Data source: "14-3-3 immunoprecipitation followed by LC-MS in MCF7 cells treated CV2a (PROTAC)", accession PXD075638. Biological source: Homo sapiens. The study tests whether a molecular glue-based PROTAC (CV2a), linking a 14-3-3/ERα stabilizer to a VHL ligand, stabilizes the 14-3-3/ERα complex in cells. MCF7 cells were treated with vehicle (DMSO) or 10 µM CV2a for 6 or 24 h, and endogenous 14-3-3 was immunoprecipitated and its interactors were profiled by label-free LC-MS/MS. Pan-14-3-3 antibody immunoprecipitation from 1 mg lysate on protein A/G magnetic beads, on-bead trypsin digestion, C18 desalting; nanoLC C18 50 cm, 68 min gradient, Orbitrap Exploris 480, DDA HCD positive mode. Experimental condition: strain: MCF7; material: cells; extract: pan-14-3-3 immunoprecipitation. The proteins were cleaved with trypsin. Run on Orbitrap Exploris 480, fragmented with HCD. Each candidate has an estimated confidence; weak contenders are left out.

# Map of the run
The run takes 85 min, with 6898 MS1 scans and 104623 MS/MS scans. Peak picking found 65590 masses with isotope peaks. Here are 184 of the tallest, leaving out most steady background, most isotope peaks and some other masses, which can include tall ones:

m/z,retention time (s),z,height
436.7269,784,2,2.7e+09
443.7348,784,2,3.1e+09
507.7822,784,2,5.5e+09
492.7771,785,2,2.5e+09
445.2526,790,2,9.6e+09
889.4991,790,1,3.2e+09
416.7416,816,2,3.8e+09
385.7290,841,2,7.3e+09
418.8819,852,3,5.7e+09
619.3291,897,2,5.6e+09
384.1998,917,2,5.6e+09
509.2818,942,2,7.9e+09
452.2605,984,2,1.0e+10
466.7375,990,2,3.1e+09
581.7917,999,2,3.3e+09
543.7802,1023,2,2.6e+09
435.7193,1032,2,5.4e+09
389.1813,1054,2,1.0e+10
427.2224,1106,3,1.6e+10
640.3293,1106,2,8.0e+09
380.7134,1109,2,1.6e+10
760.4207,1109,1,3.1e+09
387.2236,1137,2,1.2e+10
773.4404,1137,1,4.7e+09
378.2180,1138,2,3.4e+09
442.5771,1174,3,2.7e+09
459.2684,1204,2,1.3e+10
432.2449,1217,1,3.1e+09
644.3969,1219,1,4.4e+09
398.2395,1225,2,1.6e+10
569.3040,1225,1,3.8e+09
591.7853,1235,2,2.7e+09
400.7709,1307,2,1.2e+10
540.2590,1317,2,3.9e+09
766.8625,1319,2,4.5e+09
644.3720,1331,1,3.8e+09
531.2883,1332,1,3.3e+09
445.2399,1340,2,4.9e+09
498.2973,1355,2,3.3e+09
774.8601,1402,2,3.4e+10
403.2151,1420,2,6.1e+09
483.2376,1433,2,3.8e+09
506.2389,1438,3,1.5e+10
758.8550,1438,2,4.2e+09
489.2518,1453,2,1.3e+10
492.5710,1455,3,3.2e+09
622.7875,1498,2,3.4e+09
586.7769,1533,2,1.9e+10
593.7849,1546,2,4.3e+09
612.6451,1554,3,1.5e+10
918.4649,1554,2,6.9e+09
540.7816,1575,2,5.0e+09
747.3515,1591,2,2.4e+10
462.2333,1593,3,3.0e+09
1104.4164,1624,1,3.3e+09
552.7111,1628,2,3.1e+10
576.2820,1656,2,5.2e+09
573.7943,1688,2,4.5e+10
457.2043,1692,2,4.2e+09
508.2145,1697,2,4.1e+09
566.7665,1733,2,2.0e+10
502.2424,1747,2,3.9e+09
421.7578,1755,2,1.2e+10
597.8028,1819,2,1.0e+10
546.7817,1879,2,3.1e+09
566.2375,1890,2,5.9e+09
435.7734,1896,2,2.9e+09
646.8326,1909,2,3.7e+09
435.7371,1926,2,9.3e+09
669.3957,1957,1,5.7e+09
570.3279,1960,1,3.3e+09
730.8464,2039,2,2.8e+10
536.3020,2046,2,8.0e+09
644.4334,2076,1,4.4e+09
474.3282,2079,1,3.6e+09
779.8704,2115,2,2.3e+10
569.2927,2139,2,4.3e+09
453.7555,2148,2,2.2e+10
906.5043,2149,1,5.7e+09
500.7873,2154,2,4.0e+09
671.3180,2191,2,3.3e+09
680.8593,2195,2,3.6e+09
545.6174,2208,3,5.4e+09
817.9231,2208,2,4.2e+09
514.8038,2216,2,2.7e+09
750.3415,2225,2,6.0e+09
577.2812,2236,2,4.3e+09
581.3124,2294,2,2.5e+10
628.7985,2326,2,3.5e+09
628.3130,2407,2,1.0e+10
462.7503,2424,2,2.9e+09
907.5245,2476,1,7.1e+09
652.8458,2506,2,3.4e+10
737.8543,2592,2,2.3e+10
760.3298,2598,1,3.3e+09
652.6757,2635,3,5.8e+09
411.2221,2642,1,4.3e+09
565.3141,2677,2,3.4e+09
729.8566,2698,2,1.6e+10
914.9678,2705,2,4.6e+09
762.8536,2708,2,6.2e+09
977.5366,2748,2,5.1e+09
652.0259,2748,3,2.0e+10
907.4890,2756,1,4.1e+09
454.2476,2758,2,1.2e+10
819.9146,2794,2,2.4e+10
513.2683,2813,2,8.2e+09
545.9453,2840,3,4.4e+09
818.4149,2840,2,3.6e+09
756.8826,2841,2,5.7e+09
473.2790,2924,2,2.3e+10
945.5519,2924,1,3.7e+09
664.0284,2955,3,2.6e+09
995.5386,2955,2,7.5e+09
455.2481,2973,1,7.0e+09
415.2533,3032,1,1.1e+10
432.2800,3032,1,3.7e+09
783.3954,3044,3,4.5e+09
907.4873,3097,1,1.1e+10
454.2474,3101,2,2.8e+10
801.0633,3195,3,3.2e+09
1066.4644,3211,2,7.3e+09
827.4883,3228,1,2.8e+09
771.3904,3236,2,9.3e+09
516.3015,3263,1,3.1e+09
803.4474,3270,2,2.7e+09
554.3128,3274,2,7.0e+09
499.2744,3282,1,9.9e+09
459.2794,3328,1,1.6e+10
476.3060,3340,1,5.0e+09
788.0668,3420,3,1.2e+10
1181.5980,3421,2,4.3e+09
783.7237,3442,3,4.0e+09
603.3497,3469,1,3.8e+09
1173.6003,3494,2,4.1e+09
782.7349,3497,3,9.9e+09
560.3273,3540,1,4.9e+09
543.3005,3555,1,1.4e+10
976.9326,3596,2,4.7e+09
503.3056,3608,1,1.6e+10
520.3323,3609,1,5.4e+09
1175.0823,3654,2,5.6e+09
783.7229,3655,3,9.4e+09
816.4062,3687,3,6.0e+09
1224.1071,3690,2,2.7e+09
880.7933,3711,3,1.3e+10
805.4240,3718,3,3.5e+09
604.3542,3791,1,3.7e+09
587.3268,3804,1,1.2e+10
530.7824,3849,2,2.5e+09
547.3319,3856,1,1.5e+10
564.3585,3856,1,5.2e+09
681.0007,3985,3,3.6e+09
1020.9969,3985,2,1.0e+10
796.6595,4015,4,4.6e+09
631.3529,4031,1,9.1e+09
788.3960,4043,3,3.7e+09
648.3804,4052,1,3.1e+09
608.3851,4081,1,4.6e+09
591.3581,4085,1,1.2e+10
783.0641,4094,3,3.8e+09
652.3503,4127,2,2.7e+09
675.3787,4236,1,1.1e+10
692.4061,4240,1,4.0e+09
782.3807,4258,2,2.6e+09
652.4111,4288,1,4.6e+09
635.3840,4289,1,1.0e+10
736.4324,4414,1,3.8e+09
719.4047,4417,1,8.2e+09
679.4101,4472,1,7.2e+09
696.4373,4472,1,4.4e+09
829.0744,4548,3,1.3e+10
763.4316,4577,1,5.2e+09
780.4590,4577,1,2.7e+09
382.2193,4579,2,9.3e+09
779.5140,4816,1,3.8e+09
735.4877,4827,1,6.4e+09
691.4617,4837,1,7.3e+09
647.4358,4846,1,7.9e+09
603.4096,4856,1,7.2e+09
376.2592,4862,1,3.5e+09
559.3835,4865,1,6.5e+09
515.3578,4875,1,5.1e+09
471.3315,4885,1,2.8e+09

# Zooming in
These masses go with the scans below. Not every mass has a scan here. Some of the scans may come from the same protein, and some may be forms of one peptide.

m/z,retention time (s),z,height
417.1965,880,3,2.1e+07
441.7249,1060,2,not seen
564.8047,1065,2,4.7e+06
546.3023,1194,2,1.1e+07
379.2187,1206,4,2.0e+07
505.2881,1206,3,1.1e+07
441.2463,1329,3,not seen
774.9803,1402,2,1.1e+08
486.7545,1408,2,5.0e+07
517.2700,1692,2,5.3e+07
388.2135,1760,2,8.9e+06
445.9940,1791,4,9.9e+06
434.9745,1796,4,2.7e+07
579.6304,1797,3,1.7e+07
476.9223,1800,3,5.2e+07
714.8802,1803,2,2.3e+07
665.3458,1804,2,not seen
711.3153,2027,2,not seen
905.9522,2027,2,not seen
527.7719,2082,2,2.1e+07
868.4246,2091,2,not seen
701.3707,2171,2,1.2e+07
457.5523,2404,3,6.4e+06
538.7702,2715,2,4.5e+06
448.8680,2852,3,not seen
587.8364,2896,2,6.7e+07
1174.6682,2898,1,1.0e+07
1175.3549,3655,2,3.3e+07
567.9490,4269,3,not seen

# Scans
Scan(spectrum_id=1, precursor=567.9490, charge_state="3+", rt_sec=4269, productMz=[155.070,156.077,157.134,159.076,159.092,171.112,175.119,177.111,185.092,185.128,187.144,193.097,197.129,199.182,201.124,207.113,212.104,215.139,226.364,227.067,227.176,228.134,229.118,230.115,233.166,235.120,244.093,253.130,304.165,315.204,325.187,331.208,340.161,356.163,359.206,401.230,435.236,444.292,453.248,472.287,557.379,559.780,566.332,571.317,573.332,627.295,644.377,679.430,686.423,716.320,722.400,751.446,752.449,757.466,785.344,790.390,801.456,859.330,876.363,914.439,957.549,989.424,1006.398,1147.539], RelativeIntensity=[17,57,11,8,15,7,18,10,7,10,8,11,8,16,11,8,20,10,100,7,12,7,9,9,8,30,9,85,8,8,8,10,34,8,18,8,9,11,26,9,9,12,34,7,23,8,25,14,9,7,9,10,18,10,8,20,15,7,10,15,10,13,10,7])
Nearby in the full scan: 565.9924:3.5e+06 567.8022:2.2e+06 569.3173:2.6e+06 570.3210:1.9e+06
Peak annotations: y1 156.077, y2 253.130, y3 340.161, y4 453.248, y5 566.332, b2 159.076, b3 230.115, b8 716.320, b9 876.363, y2-H2O 235.120, y4-H2O 435.236, y6-H2O^2 331.208, b3-H2O 212.104, b4-H2O 325.187, b9-NH3 859.330, b10-NH3 1006.398
Peptide matches: {"ASALNSGDC[Carbamidomethyl]FLLLSPH": 0.99}
From: Supervillin (SVIL, O95425)

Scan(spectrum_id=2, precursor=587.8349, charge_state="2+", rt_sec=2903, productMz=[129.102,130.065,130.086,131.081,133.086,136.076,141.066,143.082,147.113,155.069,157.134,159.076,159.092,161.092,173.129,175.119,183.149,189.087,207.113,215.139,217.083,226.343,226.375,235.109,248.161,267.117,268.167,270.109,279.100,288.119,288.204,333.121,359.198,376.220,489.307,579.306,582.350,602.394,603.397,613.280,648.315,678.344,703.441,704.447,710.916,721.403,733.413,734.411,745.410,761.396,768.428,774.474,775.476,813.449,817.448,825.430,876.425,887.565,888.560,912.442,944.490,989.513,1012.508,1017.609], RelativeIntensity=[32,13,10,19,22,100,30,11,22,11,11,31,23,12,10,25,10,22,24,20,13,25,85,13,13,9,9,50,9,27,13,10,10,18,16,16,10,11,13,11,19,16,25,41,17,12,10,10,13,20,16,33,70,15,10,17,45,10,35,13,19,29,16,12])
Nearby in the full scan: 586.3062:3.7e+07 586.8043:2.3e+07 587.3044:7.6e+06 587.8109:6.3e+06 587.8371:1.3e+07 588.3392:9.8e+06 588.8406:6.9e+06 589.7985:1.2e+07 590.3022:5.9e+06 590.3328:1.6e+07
Peak annotations: y1 147.113, y2 248.161, y3 376.220, y4 489.307, y5 602.394, y6 703.441, y7 774.474, y8 887.565, b2 159.076, b3 288.119, y1-H2O 129.102, y1-NH3 130.086, y3-NH3 359.198, b2-H2O 141.066, b3-H2O 270.109, a2 131.081
Peptide matches: {"ASELATLIQTK": 0.90}
From: Supervillin (SVIL, O95425)

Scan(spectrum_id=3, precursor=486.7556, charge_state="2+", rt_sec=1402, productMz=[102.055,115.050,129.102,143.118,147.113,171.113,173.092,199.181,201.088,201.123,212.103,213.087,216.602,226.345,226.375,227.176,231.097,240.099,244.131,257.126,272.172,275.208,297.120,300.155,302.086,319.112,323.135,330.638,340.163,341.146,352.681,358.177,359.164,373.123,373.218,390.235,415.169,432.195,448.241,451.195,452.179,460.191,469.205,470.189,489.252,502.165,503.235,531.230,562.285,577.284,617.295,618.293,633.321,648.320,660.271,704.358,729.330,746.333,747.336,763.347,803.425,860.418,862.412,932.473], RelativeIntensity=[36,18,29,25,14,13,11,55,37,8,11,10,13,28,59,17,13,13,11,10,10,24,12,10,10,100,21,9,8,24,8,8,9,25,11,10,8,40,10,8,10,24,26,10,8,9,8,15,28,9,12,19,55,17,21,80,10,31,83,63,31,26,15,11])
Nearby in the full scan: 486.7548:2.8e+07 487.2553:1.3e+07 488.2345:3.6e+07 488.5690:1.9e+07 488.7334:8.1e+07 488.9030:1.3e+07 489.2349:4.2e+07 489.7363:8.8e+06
Peak annotations: y2 272.172, y3 373.218, y5 617.295, y6 746.333, b2 227.176, a2 199.181, Imm-E 102.055
Peptide matches: {"LLEEDTPR": 0.90}
From: Supervillin (SVIL, O95425)

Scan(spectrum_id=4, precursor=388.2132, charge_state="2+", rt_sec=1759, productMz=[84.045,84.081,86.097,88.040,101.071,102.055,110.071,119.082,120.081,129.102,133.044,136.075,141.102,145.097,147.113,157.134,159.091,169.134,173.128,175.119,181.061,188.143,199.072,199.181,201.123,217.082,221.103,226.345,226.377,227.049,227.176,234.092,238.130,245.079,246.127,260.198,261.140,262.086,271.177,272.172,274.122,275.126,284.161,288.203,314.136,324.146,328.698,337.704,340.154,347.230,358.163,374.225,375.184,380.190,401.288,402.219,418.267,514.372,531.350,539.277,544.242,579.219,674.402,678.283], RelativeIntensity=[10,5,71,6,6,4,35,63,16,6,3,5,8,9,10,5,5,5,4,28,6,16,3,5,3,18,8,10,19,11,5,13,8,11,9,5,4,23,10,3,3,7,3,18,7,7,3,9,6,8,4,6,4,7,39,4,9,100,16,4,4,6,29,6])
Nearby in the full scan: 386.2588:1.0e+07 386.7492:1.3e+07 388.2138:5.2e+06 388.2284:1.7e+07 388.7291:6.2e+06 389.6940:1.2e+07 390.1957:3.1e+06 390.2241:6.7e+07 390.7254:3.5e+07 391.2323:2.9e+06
Peak annotations: y1 147.113, y2 260.198, y3 347.230, y4 418.267, y5 531.350, b2 245.079, b3 358.163, y1-H2O 129.102, y4-NH3^2 201.123, b3-H2O 340.154, a1 88.040, a2 217.082, Imm-E-H2O 84.045, Imm-K-NH3 84.081, Imm-L/I 86.097, Imm-E 102.055
Peptide matches: {"DELASLK": 0.70, "something unlisted": 0.30}
From: Liprin-beta-1 (PPFIBP1, Q86W92), if the peptide is right

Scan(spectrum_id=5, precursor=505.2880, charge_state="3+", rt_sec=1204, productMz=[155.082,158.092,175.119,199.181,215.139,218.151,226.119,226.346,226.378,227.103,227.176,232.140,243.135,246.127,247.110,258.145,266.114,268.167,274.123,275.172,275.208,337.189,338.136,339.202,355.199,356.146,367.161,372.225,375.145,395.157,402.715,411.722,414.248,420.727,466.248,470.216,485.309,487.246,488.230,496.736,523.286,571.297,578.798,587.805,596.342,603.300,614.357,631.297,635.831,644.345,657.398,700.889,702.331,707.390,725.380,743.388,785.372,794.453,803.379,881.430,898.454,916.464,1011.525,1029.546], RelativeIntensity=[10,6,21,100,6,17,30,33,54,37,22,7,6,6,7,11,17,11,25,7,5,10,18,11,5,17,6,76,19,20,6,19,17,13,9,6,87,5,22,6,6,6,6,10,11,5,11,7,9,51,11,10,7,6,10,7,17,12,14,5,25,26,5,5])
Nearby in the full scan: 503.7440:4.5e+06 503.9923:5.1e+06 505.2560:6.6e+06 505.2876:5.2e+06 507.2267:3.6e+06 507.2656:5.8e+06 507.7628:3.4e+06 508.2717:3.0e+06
Peak annotations: y2 275.172, y3 372.225, y4 485.309, y6 657.398, y7 794.453, y9^2 523.286, y10^2 587.805, y11^2 644.345, y12^2 700.889, b2 227.176, b9 1029.546, y2-NH3 258.145, y3-NH3 355.199, y10-H2O^2 578.798, y11-NH3^2 635.831, b7-NH3^2 420.727, a2 199.181, internal-TI 215.139, internal-PQ 226.119, internal-LE 243.135, internal-IPQ 339.202
Peptide matches: {"LILENHHATIPQK": 0.99}
From: Pleckstrin homology domain-containing family G member 3 (PLEKHG3, A1L390)

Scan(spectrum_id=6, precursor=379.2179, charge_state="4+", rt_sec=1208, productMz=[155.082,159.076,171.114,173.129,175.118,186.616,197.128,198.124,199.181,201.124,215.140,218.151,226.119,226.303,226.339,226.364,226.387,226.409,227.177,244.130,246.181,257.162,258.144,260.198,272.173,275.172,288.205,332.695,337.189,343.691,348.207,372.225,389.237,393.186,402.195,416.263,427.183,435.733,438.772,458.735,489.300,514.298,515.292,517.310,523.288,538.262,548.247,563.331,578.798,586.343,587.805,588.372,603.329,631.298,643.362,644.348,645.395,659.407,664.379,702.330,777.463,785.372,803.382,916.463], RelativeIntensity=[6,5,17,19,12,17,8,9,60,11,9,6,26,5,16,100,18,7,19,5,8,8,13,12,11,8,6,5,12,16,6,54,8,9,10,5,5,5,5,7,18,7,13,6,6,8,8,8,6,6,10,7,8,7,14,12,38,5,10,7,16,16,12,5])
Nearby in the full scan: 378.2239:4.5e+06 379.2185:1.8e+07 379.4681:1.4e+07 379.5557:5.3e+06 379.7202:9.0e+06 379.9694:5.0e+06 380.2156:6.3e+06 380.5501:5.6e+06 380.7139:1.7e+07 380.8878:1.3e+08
Same neutral mass as scan 5, at another charge and at about the same time. Shared peaks include scan 5's b2, y2, y3, y9^2, y10^2 and y11^2.
Peak annotations: y2 275.172, y3 372.225, y3^2 186.616, y9^2 523.288, y10^2 587.805, y11^2 644.348, b2 227.177, y2-H2O 257.162, y2-NH3 258.144, y10-H2O^2 578.798, a2 199.181
Peptide matches: {"LILENHHATIPQK": 0.90}
From: Pleckstrin homology domain-containing family G member 3 (PLEKHG3, A1L390)

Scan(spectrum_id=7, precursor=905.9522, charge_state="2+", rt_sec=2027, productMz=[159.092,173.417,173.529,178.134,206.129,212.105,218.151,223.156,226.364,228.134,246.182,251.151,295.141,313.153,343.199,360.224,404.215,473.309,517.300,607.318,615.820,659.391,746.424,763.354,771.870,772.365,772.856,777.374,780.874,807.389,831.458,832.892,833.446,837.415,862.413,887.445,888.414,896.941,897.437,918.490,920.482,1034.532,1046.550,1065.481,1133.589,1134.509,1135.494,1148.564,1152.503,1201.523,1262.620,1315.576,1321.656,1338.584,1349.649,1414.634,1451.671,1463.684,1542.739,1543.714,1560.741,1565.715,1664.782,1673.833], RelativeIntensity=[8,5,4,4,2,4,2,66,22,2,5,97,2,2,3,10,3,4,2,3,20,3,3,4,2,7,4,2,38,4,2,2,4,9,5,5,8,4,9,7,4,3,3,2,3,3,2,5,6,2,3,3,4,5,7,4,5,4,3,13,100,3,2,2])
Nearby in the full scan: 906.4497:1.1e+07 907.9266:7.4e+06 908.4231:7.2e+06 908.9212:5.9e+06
Peak annotations: y2 246.182, y3 360.224, y4 473.309, y5 659.391, y6 746.424, y7 833.446, y8 920.482, y9 1034.532, y10 1148.564, y11 1262.620, y12 1349.649, y13 1463.684, y14 1560.741, y14^2 780.874, y15 1673.833, y15^2 837.415, b2 251.151, b7 777.374, b10 1065.481, b11 1152.503, b12 1338.584, b13 1451.671, b14 1565.715, b15 1664.782, b15^2 832.892, y3-NH3 343.199, y14-H2O 1542.739, y14-NH3 1543.714, y14-H2O^2 771.870, y14-NH3^2 772.365, b11-H2O 1134.509, b11-NH3 1135.494, a2 223.156, prec-H2O^2 896.941, prec-NH3^2 897.437, internal-PN 212.105, internal-LN 228.134, Imm-W 159.092
Peptide matches: {"HLPNSNNNSSSWLNVK": 0.90}
From: Pleckstrin homology domain-containing family G member 3 (PLEKHG3, A1L390)

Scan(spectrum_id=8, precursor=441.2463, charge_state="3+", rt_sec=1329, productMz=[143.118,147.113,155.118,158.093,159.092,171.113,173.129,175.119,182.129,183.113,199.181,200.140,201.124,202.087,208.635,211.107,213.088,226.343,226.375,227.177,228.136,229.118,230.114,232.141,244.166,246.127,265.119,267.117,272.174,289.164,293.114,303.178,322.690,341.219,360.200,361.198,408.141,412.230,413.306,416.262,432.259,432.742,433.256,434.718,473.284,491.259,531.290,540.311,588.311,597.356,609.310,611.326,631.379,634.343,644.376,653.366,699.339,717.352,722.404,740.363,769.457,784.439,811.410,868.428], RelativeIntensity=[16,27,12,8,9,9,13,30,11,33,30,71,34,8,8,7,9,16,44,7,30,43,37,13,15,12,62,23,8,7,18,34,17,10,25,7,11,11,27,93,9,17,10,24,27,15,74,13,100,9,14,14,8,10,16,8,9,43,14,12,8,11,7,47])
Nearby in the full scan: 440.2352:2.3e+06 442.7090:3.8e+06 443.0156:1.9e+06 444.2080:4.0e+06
Peak annotations: y1 147.113, y3 412.230, y5 611.326, y6 740.363, y7 811.410, y8 868.428, y8^2 434.718, y9^2 491.259, b2 228.136, b3 341.219, b11^2 588.311, b2-NH3 211.107, a2 200.140
Peptide matches: {"NLLIGAEAQHQK": 0.99}
From: Liprin-beta-1 (PPFIBP1, Q86W92)

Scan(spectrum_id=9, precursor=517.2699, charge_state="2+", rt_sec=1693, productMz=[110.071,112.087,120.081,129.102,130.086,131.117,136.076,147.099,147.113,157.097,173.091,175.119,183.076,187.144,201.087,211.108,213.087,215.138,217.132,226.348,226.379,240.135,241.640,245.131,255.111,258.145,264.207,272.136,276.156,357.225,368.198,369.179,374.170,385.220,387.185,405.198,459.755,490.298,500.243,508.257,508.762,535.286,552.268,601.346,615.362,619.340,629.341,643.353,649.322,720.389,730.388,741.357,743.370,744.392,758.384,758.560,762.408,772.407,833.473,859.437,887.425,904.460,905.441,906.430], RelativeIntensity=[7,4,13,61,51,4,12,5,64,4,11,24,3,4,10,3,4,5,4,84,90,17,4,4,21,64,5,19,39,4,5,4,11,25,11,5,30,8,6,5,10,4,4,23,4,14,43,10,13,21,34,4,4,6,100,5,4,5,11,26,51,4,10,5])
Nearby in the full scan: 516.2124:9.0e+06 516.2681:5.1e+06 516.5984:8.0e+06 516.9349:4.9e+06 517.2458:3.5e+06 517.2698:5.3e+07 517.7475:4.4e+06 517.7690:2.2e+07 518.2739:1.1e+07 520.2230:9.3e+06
Peak annotations: y1 147.113, y2 276.156, y3 405.198, y4 552.268, y5 649.322, y6 762.408, y7^2 459.755, b2 272.136, b3 385.220, b4^2 241.640, b5 629.341, b6 758.384, b7 887.425, y1-H2O 129.102, y1-NH3 130.086, y2-H2O 258.145, y3-H2O 387.185, y6-H2O 744.392, b2-NH3 255.111, b3-NH3 368.198, b6-NH3 741.357, a3 357.225, a5 601.346, a6 730.388, a7 859.437, prec-NH3^2 508.762, internal-PF-CO 217.132, internal-PF 245.131, internal-PFE 374.170, Imm-R-NH3 112.087, Imm-F 120.081
Peptide matches: {"DRLPFEEK": 0.99}
From: Supervillin (SVIL, O95425)

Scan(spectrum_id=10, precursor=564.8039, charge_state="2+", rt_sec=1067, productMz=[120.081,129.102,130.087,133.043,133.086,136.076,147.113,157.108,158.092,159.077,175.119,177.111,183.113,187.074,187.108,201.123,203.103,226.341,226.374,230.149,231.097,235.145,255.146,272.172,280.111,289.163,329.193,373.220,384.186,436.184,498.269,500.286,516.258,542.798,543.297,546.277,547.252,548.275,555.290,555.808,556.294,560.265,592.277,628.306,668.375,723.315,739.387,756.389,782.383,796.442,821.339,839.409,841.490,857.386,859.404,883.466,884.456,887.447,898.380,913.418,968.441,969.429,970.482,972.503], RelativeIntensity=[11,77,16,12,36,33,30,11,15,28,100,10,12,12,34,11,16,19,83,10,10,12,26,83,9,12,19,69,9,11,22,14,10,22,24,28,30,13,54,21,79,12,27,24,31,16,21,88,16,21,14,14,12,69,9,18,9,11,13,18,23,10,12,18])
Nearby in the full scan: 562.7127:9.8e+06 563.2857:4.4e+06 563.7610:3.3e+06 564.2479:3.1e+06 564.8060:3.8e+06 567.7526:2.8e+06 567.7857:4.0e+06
Peak annotations: y1 175.119, y2 272.172, y3 373.220, y8 972.503, b6 756.389, y1-H2O 157.108, y1-NH3 158.092, y2-NH3 255.146, prec-NH3^2 556.294
Peptide matches: {"RLLEEDTPR": 0.99}
From: Supervillin (SVIL, O95425)

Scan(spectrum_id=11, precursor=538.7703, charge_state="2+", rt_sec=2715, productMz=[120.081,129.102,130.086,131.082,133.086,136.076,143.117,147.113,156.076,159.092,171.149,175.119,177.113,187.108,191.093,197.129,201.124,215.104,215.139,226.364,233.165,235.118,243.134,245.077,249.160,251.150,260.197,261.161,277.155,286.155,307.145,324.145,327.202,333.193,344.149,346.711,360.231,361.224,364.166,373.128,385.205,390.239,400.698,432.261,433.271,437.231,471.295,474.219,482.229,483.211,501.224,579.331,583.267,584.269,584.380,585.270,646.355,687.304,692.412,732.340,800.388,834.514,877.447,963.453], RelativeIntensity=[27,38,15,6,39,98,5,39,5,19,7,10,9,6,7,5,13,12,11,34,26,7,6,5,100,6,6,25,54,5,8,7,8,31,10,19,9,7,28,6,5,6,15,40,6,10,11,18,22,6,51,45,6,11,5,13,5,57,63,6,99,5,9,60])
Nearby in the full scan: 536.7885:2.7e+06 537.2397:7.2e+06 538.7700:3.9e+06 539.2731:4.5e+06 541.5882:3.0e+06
Peak annotations: y1 147.113, y2 307.145, y3 364.166, y4 501.224, y5 687.304, y6 800.388, y6^2 400.698, y7 963.453, y7^2 482.229, b2 277.155, b3 390.239, y1-H2O 129.102, y1-NH3 130.086, y4-H2O 483.211, a2 249.160, internal-WH 324.145, internal-LWH 437.231, Imm-Y 136.076, Imm-W 159.092
Peptide matches: {"IYLWHGC[Carbamidomethyl]K": 0.99}
From: Supervillin (SVIL, O95425)

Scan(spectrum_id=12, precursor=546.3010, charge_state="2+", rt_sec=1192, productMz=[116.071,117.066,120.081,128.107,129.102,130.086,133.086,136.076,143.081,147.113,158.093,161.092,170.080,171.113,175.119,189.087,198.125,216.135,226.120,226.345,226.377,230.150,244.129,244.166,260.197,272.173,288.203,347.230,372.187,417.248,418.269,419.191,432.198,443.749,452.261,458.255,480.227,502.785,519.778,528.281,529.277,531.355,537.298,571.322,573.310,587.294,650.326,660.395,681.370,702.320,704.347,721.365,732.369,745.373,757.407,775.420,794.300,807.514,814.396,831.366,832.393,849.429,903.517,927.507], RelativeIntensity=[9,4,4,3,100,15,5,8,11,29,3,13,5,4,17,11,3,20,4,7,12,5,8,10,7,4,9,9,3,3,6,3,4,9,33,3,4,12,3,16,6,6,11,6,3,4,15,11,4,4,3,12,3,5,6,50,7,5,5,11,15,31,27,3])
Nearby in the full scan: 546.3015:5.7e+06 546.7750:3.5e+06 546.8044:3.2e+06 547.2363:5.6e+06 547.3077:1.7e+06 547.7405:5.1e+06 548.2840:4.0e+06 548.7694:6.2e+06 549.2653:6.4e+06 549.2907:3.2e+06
Peak annotations: y1 147.113, y2 260.197, y3 347.230, y4 418.269, y5 531.355, y6 660.395, y7 775.420, y8 903.517, y8^2 452.261, y9^2 502.785, b2 189.087, b7 745.373, y1-H2O 129.102, y1-NH3 130.086, y7-H2O 757.407, y8-NH3^2 443.749, b8-H2O 814.396, a2 161.092, prec-H2O^2 537.298, internal-KD-CO 216.135, internal-TK 230.150, internal-KD 244.129
Peptide matches: {"STKDELASLK": 0.99}
From: a variant or close relative of Liprin-beta-1 (PPFIBP1, Q86W92)

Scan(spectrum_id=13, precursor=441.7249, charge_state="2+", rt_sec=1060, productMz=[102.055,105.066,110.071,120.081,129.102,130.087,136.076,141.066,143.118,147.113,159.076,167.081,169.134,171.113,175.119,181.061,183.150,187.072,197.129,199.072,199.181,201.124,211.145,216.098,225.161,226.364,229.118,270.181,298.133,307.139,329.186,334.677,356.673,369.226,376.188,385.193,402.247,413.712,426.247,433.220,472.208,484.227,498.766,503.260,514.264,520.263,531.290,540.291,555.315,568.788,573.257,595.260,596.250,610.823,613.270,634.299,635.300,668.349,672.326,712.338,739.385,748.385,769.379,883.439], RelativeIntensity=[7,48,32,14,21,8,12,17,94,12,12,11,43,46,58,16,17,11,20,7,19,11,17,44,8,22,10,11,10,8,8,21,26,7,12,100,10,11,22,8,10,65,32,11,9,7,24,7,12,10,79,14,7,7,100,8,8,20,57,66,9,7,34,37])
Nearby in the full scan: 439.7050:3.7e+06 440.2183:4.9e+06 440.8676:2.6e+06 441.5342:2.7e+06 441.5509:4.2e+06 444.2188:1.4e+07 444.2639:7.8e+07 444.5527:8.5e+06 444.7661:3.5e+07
Peak annotations: y1 175.119, y4 484.227, y5 613.270, y5^2 307.139, y6 712.338, y6^2 356.673, b2 171.113, b3 270.181, y5-H2O 595.260, y5-H2O^2 298.133, a2 143.118, Imm-E 102.055, Imm-H 110.071
Peptide matches: {"GLVEGHDR": 0.95}
From: Supervillin (SVIL, O95425)

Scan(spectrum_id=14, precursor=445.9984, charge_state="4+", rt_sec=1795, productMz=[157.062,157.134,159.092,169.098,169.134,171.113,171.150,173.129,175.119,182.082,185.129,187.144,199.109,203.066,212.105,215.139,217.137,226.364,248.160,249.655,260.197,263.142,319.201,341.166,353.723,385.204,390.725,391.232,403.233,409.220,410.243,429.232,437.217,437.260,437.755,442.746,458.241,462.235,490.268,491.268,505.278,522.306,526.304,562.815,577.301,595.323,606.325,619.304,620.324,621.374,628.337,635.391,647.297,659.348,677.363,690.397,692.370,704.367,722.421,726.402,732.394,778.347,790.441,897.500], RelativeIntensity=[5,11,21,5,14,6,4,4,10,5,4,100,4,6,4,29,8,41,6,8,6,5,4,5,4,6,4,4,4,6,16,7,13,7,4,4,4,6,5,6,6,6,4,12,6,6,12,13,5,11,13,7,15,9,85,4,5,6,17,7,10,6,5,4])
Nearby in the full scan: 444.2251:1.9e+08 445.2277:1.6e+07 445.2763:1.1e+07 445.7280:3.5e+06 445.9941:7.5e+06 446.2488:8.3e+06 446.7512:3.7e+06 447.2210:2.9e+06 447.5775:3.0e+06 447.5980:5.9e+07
Peak annotations: y3 462.235, y7 897.500, y9^2 562.815, y10^2 628.337, y12^2 726.402, y13^2 790.441, b5 526.304, b8^2 442.746, b9^2 491.268, b4-H2O 409.220, Imm-W 159.092
Peptide matches: {"SNKPVMARPPLQWEK": 0.90}
From: Pleckstrin homology domain-containing family G member 3 (PLEKHG3, A1L390)

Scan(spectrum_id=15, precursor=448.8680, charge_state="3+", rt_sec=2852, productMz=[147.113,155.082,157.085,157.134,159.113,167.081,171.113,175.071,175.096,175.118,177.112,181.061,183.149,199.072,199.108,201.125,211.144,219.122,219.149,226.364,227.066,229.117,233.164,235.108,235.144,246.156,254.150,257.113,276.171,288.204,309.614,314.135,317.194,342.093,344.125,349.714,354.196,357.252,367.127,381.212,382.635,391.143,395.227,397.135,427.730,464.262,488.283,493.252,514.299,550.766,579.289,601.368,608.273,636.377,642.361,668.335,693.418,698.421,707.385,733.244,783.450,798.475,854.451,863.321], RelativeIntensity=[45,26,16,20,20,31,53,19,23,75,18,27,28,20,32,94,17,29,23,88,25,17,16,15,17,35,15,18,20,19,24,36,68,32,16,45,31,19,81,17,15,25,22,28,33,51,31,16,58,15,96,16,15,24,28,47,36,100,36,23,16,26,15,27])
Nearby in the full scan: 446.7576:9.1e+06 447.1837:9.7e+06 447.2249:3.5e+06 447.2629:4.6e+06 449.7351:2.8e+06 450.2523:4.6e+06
Peak annotations: y1 175.118, y2 246.156, y3 317.194, y4 464.262, y5 579.289, y6 707.385, y6^2 354.196, y7 854.451, y7^2 427.730, y8^2 493.252, y9^2 550.766, y10^2 608.273, b2-H2O 227.066, b3-H2O 342.093, b7-H2O 863.321
Peptide matches: {"EDDMFKDFAAR": 0.99}
From: Liprin-beta-1 (PPFIBP1, Q86W92)

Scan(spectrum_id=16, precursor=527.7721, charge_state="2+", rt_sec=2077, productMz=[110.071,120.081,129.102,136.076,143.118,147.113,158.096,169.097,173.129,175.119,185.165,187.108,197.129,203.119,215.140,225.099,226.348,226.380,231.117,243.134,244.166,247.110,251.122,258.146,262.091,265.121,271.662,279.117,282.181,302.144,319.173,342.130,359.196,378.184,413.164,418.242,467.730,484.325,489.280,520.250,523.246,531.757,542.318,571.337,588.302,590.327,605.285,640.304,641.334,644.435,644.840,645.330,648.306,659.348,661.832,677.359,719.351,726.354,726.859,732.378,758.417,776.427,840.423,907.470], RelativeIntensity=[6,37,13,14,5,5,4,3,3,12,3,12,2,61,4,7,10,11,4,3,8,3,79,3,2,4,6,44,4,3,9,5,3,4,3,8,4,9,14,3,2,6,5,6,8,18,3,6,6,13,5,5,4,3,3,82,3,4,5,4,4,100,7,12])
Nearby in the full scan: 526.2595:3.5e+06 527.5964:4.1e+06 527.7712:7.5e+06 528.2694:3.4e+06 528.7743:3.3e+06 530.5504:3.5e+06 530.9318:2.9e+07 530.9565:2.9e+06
Peak annotations: y1 175.119, y3 319.173, y4 418.242, y5 489.280, y6 590.327, y7 677.359, y8 776.427, y9 907.470, b2 279.117, b3 378.184, y3-NH3 302.144, y7-H2O 659.348, y8-H2O 758.417, a2 251.122, internal-VS-H2O 169.097, internal-VS 187.108, internal-MV 231.117, internal-VSTA 359.196, Imm-F 120.081
Peptide matches: {"FMVSTAVGSR": 0.99}
From: Supervillin (SVIL, O95425)

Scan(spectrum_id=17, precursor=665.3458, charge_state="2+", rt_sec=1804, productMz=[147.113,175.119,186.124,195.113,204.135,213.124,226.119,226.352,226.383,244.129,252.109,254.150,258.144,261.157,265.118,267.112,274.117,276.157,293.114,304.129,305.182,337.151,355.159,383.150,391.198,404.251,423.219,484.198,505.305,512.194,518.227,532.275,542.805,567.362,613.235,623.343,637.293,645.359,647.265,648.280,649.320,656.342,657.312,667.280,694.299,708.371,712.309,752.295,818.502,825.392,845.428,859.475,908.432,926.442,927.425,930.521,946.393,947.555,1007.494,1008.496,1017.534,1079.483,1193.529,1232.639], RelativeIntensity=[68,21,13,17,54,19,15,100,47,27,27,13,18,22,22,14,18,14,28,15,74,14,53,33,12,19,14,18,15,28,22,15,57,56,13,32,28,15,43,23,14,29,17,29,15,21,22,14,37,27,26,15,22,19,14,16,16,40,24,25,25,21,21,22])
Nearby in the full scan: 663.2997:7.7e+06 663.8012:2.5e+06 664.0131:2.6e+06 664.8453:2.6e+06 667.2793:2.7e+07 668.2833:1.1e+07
Peak annotations: y1 147.113, y2 204.135, y3 305.182, y4 404.251, y8 818.502, y10^2 542.805, b4 383.150, b5 512.194, b6 613.235, b7 712.309, b8 825.392, b9 926.442, y2-H2O 186.124, y9-NH3 930.521, b7-H2O 694.299, b9-H2O 908.432, b10-H2O 1007.494, a5 484.198, prec-H2O^2 656.342, internal-VTG 258.144, b10-H2O M+1 1008.496
Peptide matches: {"GGMHETVLTVTGK": 0.99}
From: Supervillin (SVIL, O95425)

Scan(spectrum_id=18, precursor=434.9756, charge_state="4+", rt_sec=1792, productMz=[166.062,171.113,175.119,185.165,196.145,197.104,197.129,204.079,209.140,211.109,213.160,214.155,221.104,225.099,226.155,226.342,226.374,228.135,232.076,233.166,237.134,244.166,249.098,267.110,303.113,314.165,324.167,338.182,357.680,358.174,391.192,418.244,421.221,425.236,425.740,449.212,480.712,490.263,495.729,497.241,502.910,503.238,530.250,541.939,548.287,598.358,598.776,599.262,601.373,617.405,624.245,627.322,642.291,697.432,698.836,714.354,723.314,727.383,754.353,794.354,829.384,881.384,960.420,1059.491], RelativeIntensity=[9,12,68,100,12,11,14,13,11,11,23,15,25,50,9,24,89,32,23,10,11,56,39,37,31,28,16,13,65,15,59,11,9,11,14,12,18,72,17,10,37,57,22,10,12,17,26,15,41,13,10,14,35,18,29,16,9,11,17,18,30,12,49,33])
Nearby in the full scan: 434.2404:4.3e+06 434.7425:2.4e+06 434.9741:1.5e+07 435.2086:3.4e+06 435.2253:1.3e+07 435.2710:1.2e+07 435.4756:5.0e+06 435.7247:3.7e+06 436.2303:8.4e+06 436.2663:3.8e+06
Peak annotations: y1 175.119, y3 391.192, y4 490.263, y5 627.322, y5^2 314.165, y6 714.354, y6^2 357.680, y7 829.384, y8 960.420, y8^2 480.712, y9 1059.491, y9^2 530.250, y10^2 598.776, y11^2 642.291, y12^2 698.836, y14^3 541.939, b2 213.160, y13-NH3^2 754.353, a2 185.165, internal-SH-CO 197.104, internal-HV-CO 209.140, internal-SH 225.099, internal-VQ 228.135, internal-HV 237.134, internal-SHV 324.167, internal-LSH 338.182
Peptide matches: {"IVQLSHVMDSHVSER": 0.99}
From: Pleckstrin homology domain-containing family G member 3 (PLEKHG3, A1L390)

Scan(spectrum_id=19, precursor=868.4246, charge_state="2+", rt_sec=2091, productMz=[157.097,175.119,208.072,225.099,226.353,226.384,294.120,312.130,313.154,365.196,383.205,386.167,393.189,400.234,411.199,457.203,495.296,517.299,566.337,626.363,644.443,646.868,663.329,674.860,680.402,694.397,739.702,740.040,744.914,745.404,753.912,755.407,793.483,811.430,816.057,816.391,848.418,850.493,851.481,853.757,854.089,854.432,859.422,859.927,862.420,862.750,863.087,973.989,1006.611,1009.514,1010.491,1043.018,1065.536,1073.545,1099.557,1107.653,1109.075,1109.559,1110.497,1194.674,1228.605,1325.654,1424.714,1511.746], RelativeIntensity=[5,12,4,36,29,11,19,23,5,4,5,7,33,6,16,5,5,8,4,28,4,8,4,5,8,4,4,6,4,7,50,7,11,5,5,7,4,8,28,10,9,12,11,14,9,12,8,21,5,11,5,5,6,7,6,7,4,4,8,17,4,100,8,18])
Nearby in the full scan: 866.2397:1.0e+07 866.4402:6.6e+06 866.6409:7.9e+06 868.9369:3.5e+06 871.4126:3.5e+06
Peak annotations: y1 175.119, y6 626.363, y7 755.407, y10 1099.557, y11 1228.605, y12 1325.654, y12^2 663.329, y13 1424.714, y14 1511.746, b2 225.099, b3 312.130, b4 411.199, b10 1110.497, y15-NH3^2 816.391, b3-H2O 294.120, b4-H2O 393.189, a4 383.205, prec-H2O^2 859.422, prec-H2O^2 M+1 859.927
Peptide matches: {"SHSVPENMVEPPLSGR": 0.99}
From: Pleckstrin homology domain-containing family G member 3 (PLEKHG3, A1L390)

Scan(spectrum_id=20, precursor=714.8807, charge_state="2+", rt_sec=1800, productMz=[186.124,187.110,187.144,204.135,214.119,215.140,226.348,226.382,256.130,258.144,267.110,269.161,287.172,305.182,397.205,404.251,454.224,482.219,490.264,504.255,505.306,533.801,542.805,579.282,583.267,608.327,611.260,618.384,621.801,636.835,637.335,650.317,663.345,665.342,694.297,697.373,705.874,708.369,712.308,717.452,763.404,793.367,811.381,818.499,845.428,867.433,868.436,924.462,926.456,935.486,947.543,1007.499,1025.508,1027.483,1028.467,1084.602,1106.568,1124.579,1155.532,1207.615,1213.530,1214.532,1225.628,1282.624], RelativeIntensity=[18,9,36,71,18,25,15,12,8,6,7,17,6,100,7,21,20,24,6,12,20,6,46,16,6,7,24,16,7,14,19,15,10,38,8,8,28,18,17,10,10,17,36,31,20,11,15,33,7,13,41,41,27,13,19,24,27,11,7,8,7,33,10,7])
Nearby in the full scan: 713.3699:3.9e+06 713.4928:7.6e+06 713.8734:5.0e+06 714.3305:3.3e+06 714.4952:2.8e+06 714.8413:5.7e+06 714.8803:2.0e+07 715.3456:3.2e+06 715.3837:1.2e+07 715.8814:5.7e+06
Relative to scan 17, the neutral mass is about 99.07 Da heavier. The peaks in common include that scan's y2, y3, y4, y8 and y10^2. Shifted by that mass: scan 17's b4 to 482.219 (b5 here), b5 to 611.260 (b6 here), b6 to 712.308 (b7 here), b7 to 811.381 (b8 here), b8 to 924.462 (b9 here).
Peak annotations: y2 204.135, y3 305.182, y4 404.251, y6 618.384, y7 717.452, y8 818.499, y9 947.543, y10 1084.602, y10^2 542.805, y11^2 608.327, y12^2 636.835, y13^2 665.342, b3 214.119, b5 482.219, b6 611.260, b7 712.308, b8 811.381, b9 924.462, b10 1025.508, b11 1124.579, b12 1225.628, y2-NH3 187.110, y3-H2O 287.172, y10-H2O^2 533.801, b7-H2O 694.297, b8-H2O 793.367, b10-H2O 1007.499, b10-H2O^2 504.255, b11-H2O 1106.568, b12-H2O 1207.615, a3 186.124, a5 454.224, a6 583.267, prec-H2O^2 705.874, internal-LT-CO 187.144, internal-LT 215.140, internal-VTG 258.144, internal-HE 267.110, y12^2 M+1 637.335
Peptide matches: {"VGGMHETVLTVTGK": 0.99}
From: Supervillin (SVIL, O95425)

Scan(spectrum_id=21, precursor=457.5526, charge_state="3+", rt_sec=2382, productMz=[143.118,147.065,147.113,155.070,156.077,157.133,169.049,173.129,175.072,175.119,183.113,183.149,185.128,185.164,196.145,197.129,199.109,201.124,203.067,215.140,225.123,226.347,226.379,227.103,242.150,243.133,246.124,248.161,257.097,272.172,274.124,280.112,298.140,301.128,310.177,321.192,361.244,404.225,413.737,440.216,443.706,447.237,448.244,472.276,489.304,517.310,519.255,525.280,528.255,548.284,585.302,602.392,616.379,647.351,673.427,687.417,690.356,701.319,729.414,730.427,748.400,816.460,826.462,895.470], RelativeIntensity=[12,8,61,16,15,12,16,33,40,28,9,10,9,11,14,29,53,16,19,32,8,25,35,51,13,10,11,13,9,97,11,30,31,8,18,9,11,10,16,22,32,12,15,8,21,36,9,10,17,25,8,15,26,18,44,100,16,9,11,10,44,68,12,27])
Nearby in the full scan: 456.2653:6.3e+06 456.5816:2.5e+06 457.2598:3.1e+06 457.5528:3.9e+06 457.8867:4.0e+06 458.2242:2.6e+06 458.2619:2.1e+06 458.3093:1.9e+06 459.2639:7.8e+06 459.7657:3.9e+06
Peak annotations: y1 147.113, y2 310.177, y3 447.237, y4 548.284, y5 647.351, y6 748.400, y7 895.470, y7^2 448.244, y8^2 528.255, b2 203.067, y8-H2O^2 519.255, b3-H2O 298.140, a2 175.072
Peptide matches: {"DSLC[Carbamidomethyl]FTVTHYK": 0.99}
From: Pleckstrin homology domain-containing family G member 3 (PLEKHG3, A1L390)

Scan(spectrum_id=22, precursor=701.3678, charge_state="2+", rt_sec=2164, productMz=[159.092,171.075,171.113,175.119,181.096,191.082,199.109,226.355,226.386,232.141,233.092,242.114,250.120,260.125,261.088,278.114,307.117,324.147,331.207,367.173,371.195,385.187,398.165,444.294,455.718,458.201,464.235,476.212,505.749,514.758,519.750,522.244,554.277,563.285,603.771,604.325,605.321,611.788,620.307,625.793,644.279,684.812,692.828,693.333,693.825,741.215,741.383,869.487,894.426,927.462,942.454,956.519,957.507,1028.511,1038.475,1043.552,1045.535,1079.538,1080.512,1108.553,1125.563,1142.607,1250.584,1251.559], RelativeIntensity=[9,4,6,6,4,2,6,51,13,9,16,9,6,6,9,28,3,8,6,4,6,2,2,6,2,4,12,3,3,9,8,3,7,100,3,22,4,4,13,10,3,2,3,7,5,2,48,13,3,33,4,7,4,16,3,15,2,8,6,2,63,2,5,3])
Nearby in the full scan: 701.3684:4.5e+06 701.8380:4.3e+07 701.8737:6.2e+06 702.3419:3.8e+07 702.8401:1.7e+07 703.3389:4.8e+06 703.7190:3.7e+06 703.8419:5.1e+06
Peak annotations: y1 175.119, y7 869.487, y8 956.519, y9 1043.552, b3 260.125, b2-H2O 171.075, b3-H2O 242.114
Peptide matches: {"TSAVSSPLLDQQR": 0.90}
From: Zinc finger CCCH domain-containing protein 13 (ZC3H13, Q5T200)
Apparently also in the isolation window: YNPTWHC[Carbamidomethyl]IVGR (2+, m/z 701.84): y2 232.141, b2 278.114, y3 331.207, y4 444.294, b4 476.212, y5 604.325, y6 741.383, y7 927.462, y8 1028.511, y9 1125.563

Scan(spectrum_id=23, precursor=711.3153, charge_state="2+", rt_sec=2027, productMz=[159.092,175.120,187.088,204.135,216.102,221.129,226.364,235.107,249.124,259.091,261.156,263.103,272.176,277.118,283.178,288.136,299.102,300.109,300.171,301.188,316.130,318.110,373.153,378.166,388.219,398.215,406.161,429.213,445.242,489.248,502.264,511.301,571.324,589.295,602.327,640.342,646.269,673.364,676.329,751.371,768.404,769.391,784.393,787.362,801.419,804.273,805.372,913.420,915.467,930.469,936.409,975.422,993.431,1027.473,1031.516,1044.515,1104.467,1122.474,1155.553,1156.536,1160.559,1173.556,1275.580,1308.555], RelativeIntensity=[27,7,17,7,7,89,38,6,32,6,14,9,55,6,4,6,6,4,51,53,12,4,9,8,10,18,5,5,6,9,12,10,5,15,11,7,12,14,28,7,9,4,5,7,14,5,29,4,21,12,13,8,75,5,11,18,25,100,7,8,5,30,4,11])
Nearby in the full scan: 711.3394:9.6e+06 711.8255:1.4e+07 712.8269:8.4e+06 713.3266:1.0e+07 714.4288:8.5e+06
Peak annotations: y2 204.135, y3 301.188, y4 388.219, y5 445.242, y6 502.264, y7 589.295, y8 676.329, y9 805.372, y10 936.409, y11 993.431, y12 1122.474, y13 1308.555, b2 300.171, b3 429.213, y3-H2O 283.178, y9-H2O 787.362, y11-H2O 975.422, y12-H2O 1104.467, y13-NH3^2 646.269, a2 272.176, internal-WE-CO 288.136, internal-WE 316.130, internal-EGM 318.110, internal-WEG 373.153, Imm-W 159.092
Peptide matches: {"IWEGMESSGGSPGK": 0.90}
From: Pleckstrin homology domain-containing family G member 3 (PLEKHG3, A1L390)

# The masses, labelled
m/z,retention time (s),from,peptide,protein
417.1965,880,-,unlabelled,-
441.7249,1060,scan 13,GLVEGHDR,SVIL
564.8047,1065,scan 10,RLLEEDTPR,SVIL
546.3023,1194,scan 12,STKDELASLK,a variant or close relative of PPFIBP1
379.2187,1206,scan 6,LILENHHATIPQK,PLEKHG3
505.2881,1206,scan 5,LILENHHATIPQK,PLEKHG3
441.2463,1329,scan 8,NLLIGAEAQHQK,PPFIBP1
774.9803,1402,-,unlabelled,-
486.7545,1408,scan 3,LLEEDTPR,SVIL
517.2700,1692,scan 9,DRLPFEEK,SVIL
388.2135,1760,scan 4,DELASLK (uncertain),"PPFIBP1, if the peptide is right"
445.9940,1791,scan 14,SNKPVMARPPLQWEK,PLEKHG3
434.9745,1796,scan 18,IVQLSHVMDSHVSER,PLEKHG3
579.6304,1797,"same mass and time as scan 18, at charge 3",IVQLSHVMDSHVSER,PLEKHG3
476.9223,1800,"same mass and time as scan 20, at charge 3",VGGMHETVLTVTGK,SVIL
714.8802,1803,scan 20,VGGMHETVLTVTGK,SVIL
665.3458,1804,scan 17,GGMHETVLTVTGK,SVIL
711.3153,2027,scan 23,IWEGMESSGGSPGK,PLEKHG3
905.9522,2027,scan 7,HLPNSNNNSSSWLNVK,PLEKHG3
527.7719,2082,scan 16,FMVSTAVGSR,SVIL
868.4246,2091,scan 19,SHSVPENMVEPPLSGR,PLEKHG3
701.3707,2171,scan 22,TSAVSSPLLDQQR,ZC3H13
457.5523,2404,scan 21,DSLC[Carbamidomethyl]FTVTHYK,PLEKHG3
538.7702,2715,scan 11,IYLWHGC[Carbamidomethyl]K,SVIL
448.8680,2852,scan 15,EDDMFKDFAAR,PPFIBP1
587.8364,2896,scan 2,ASELATLIQTK,SVIL
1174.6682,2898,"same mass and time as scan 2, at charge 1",ASELATLIQTK,SVIL
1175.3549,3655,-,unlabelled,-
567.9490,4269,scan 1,ASALNSGDC[Carbamidomethyl]FLLLSPH,SVIL

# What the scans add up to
- Scans 1, 2, 3, 9, 10, 11, 13, 16, 17 and 20: 10 peptides of Supervillin (SVIL, O95425). These scans cover residues 33-41, 1033-1040, 1281-1294, 1463-1478, 1496-1506, 1737-1744, 1787-1796 and 1922-1929 of its 2214 residues.
- Scans 5, 6, 7, 14, 18, 19, 21 and 23: 7 peptides of Pleckstrin homology domain-containing family G member 3 (PLEKHG3, A1L390). These scans cover residues 57-72, 356-366, 392-404, 817-830, 907-921, 939-953 and 1079-1094 of its 1219 residues.
- Scans 8, 12 and 15: 3 peptides of Liprin-beta-1 (PPFIBP1, Q86W92) or of its close relatives. Scan 4 may belong here too.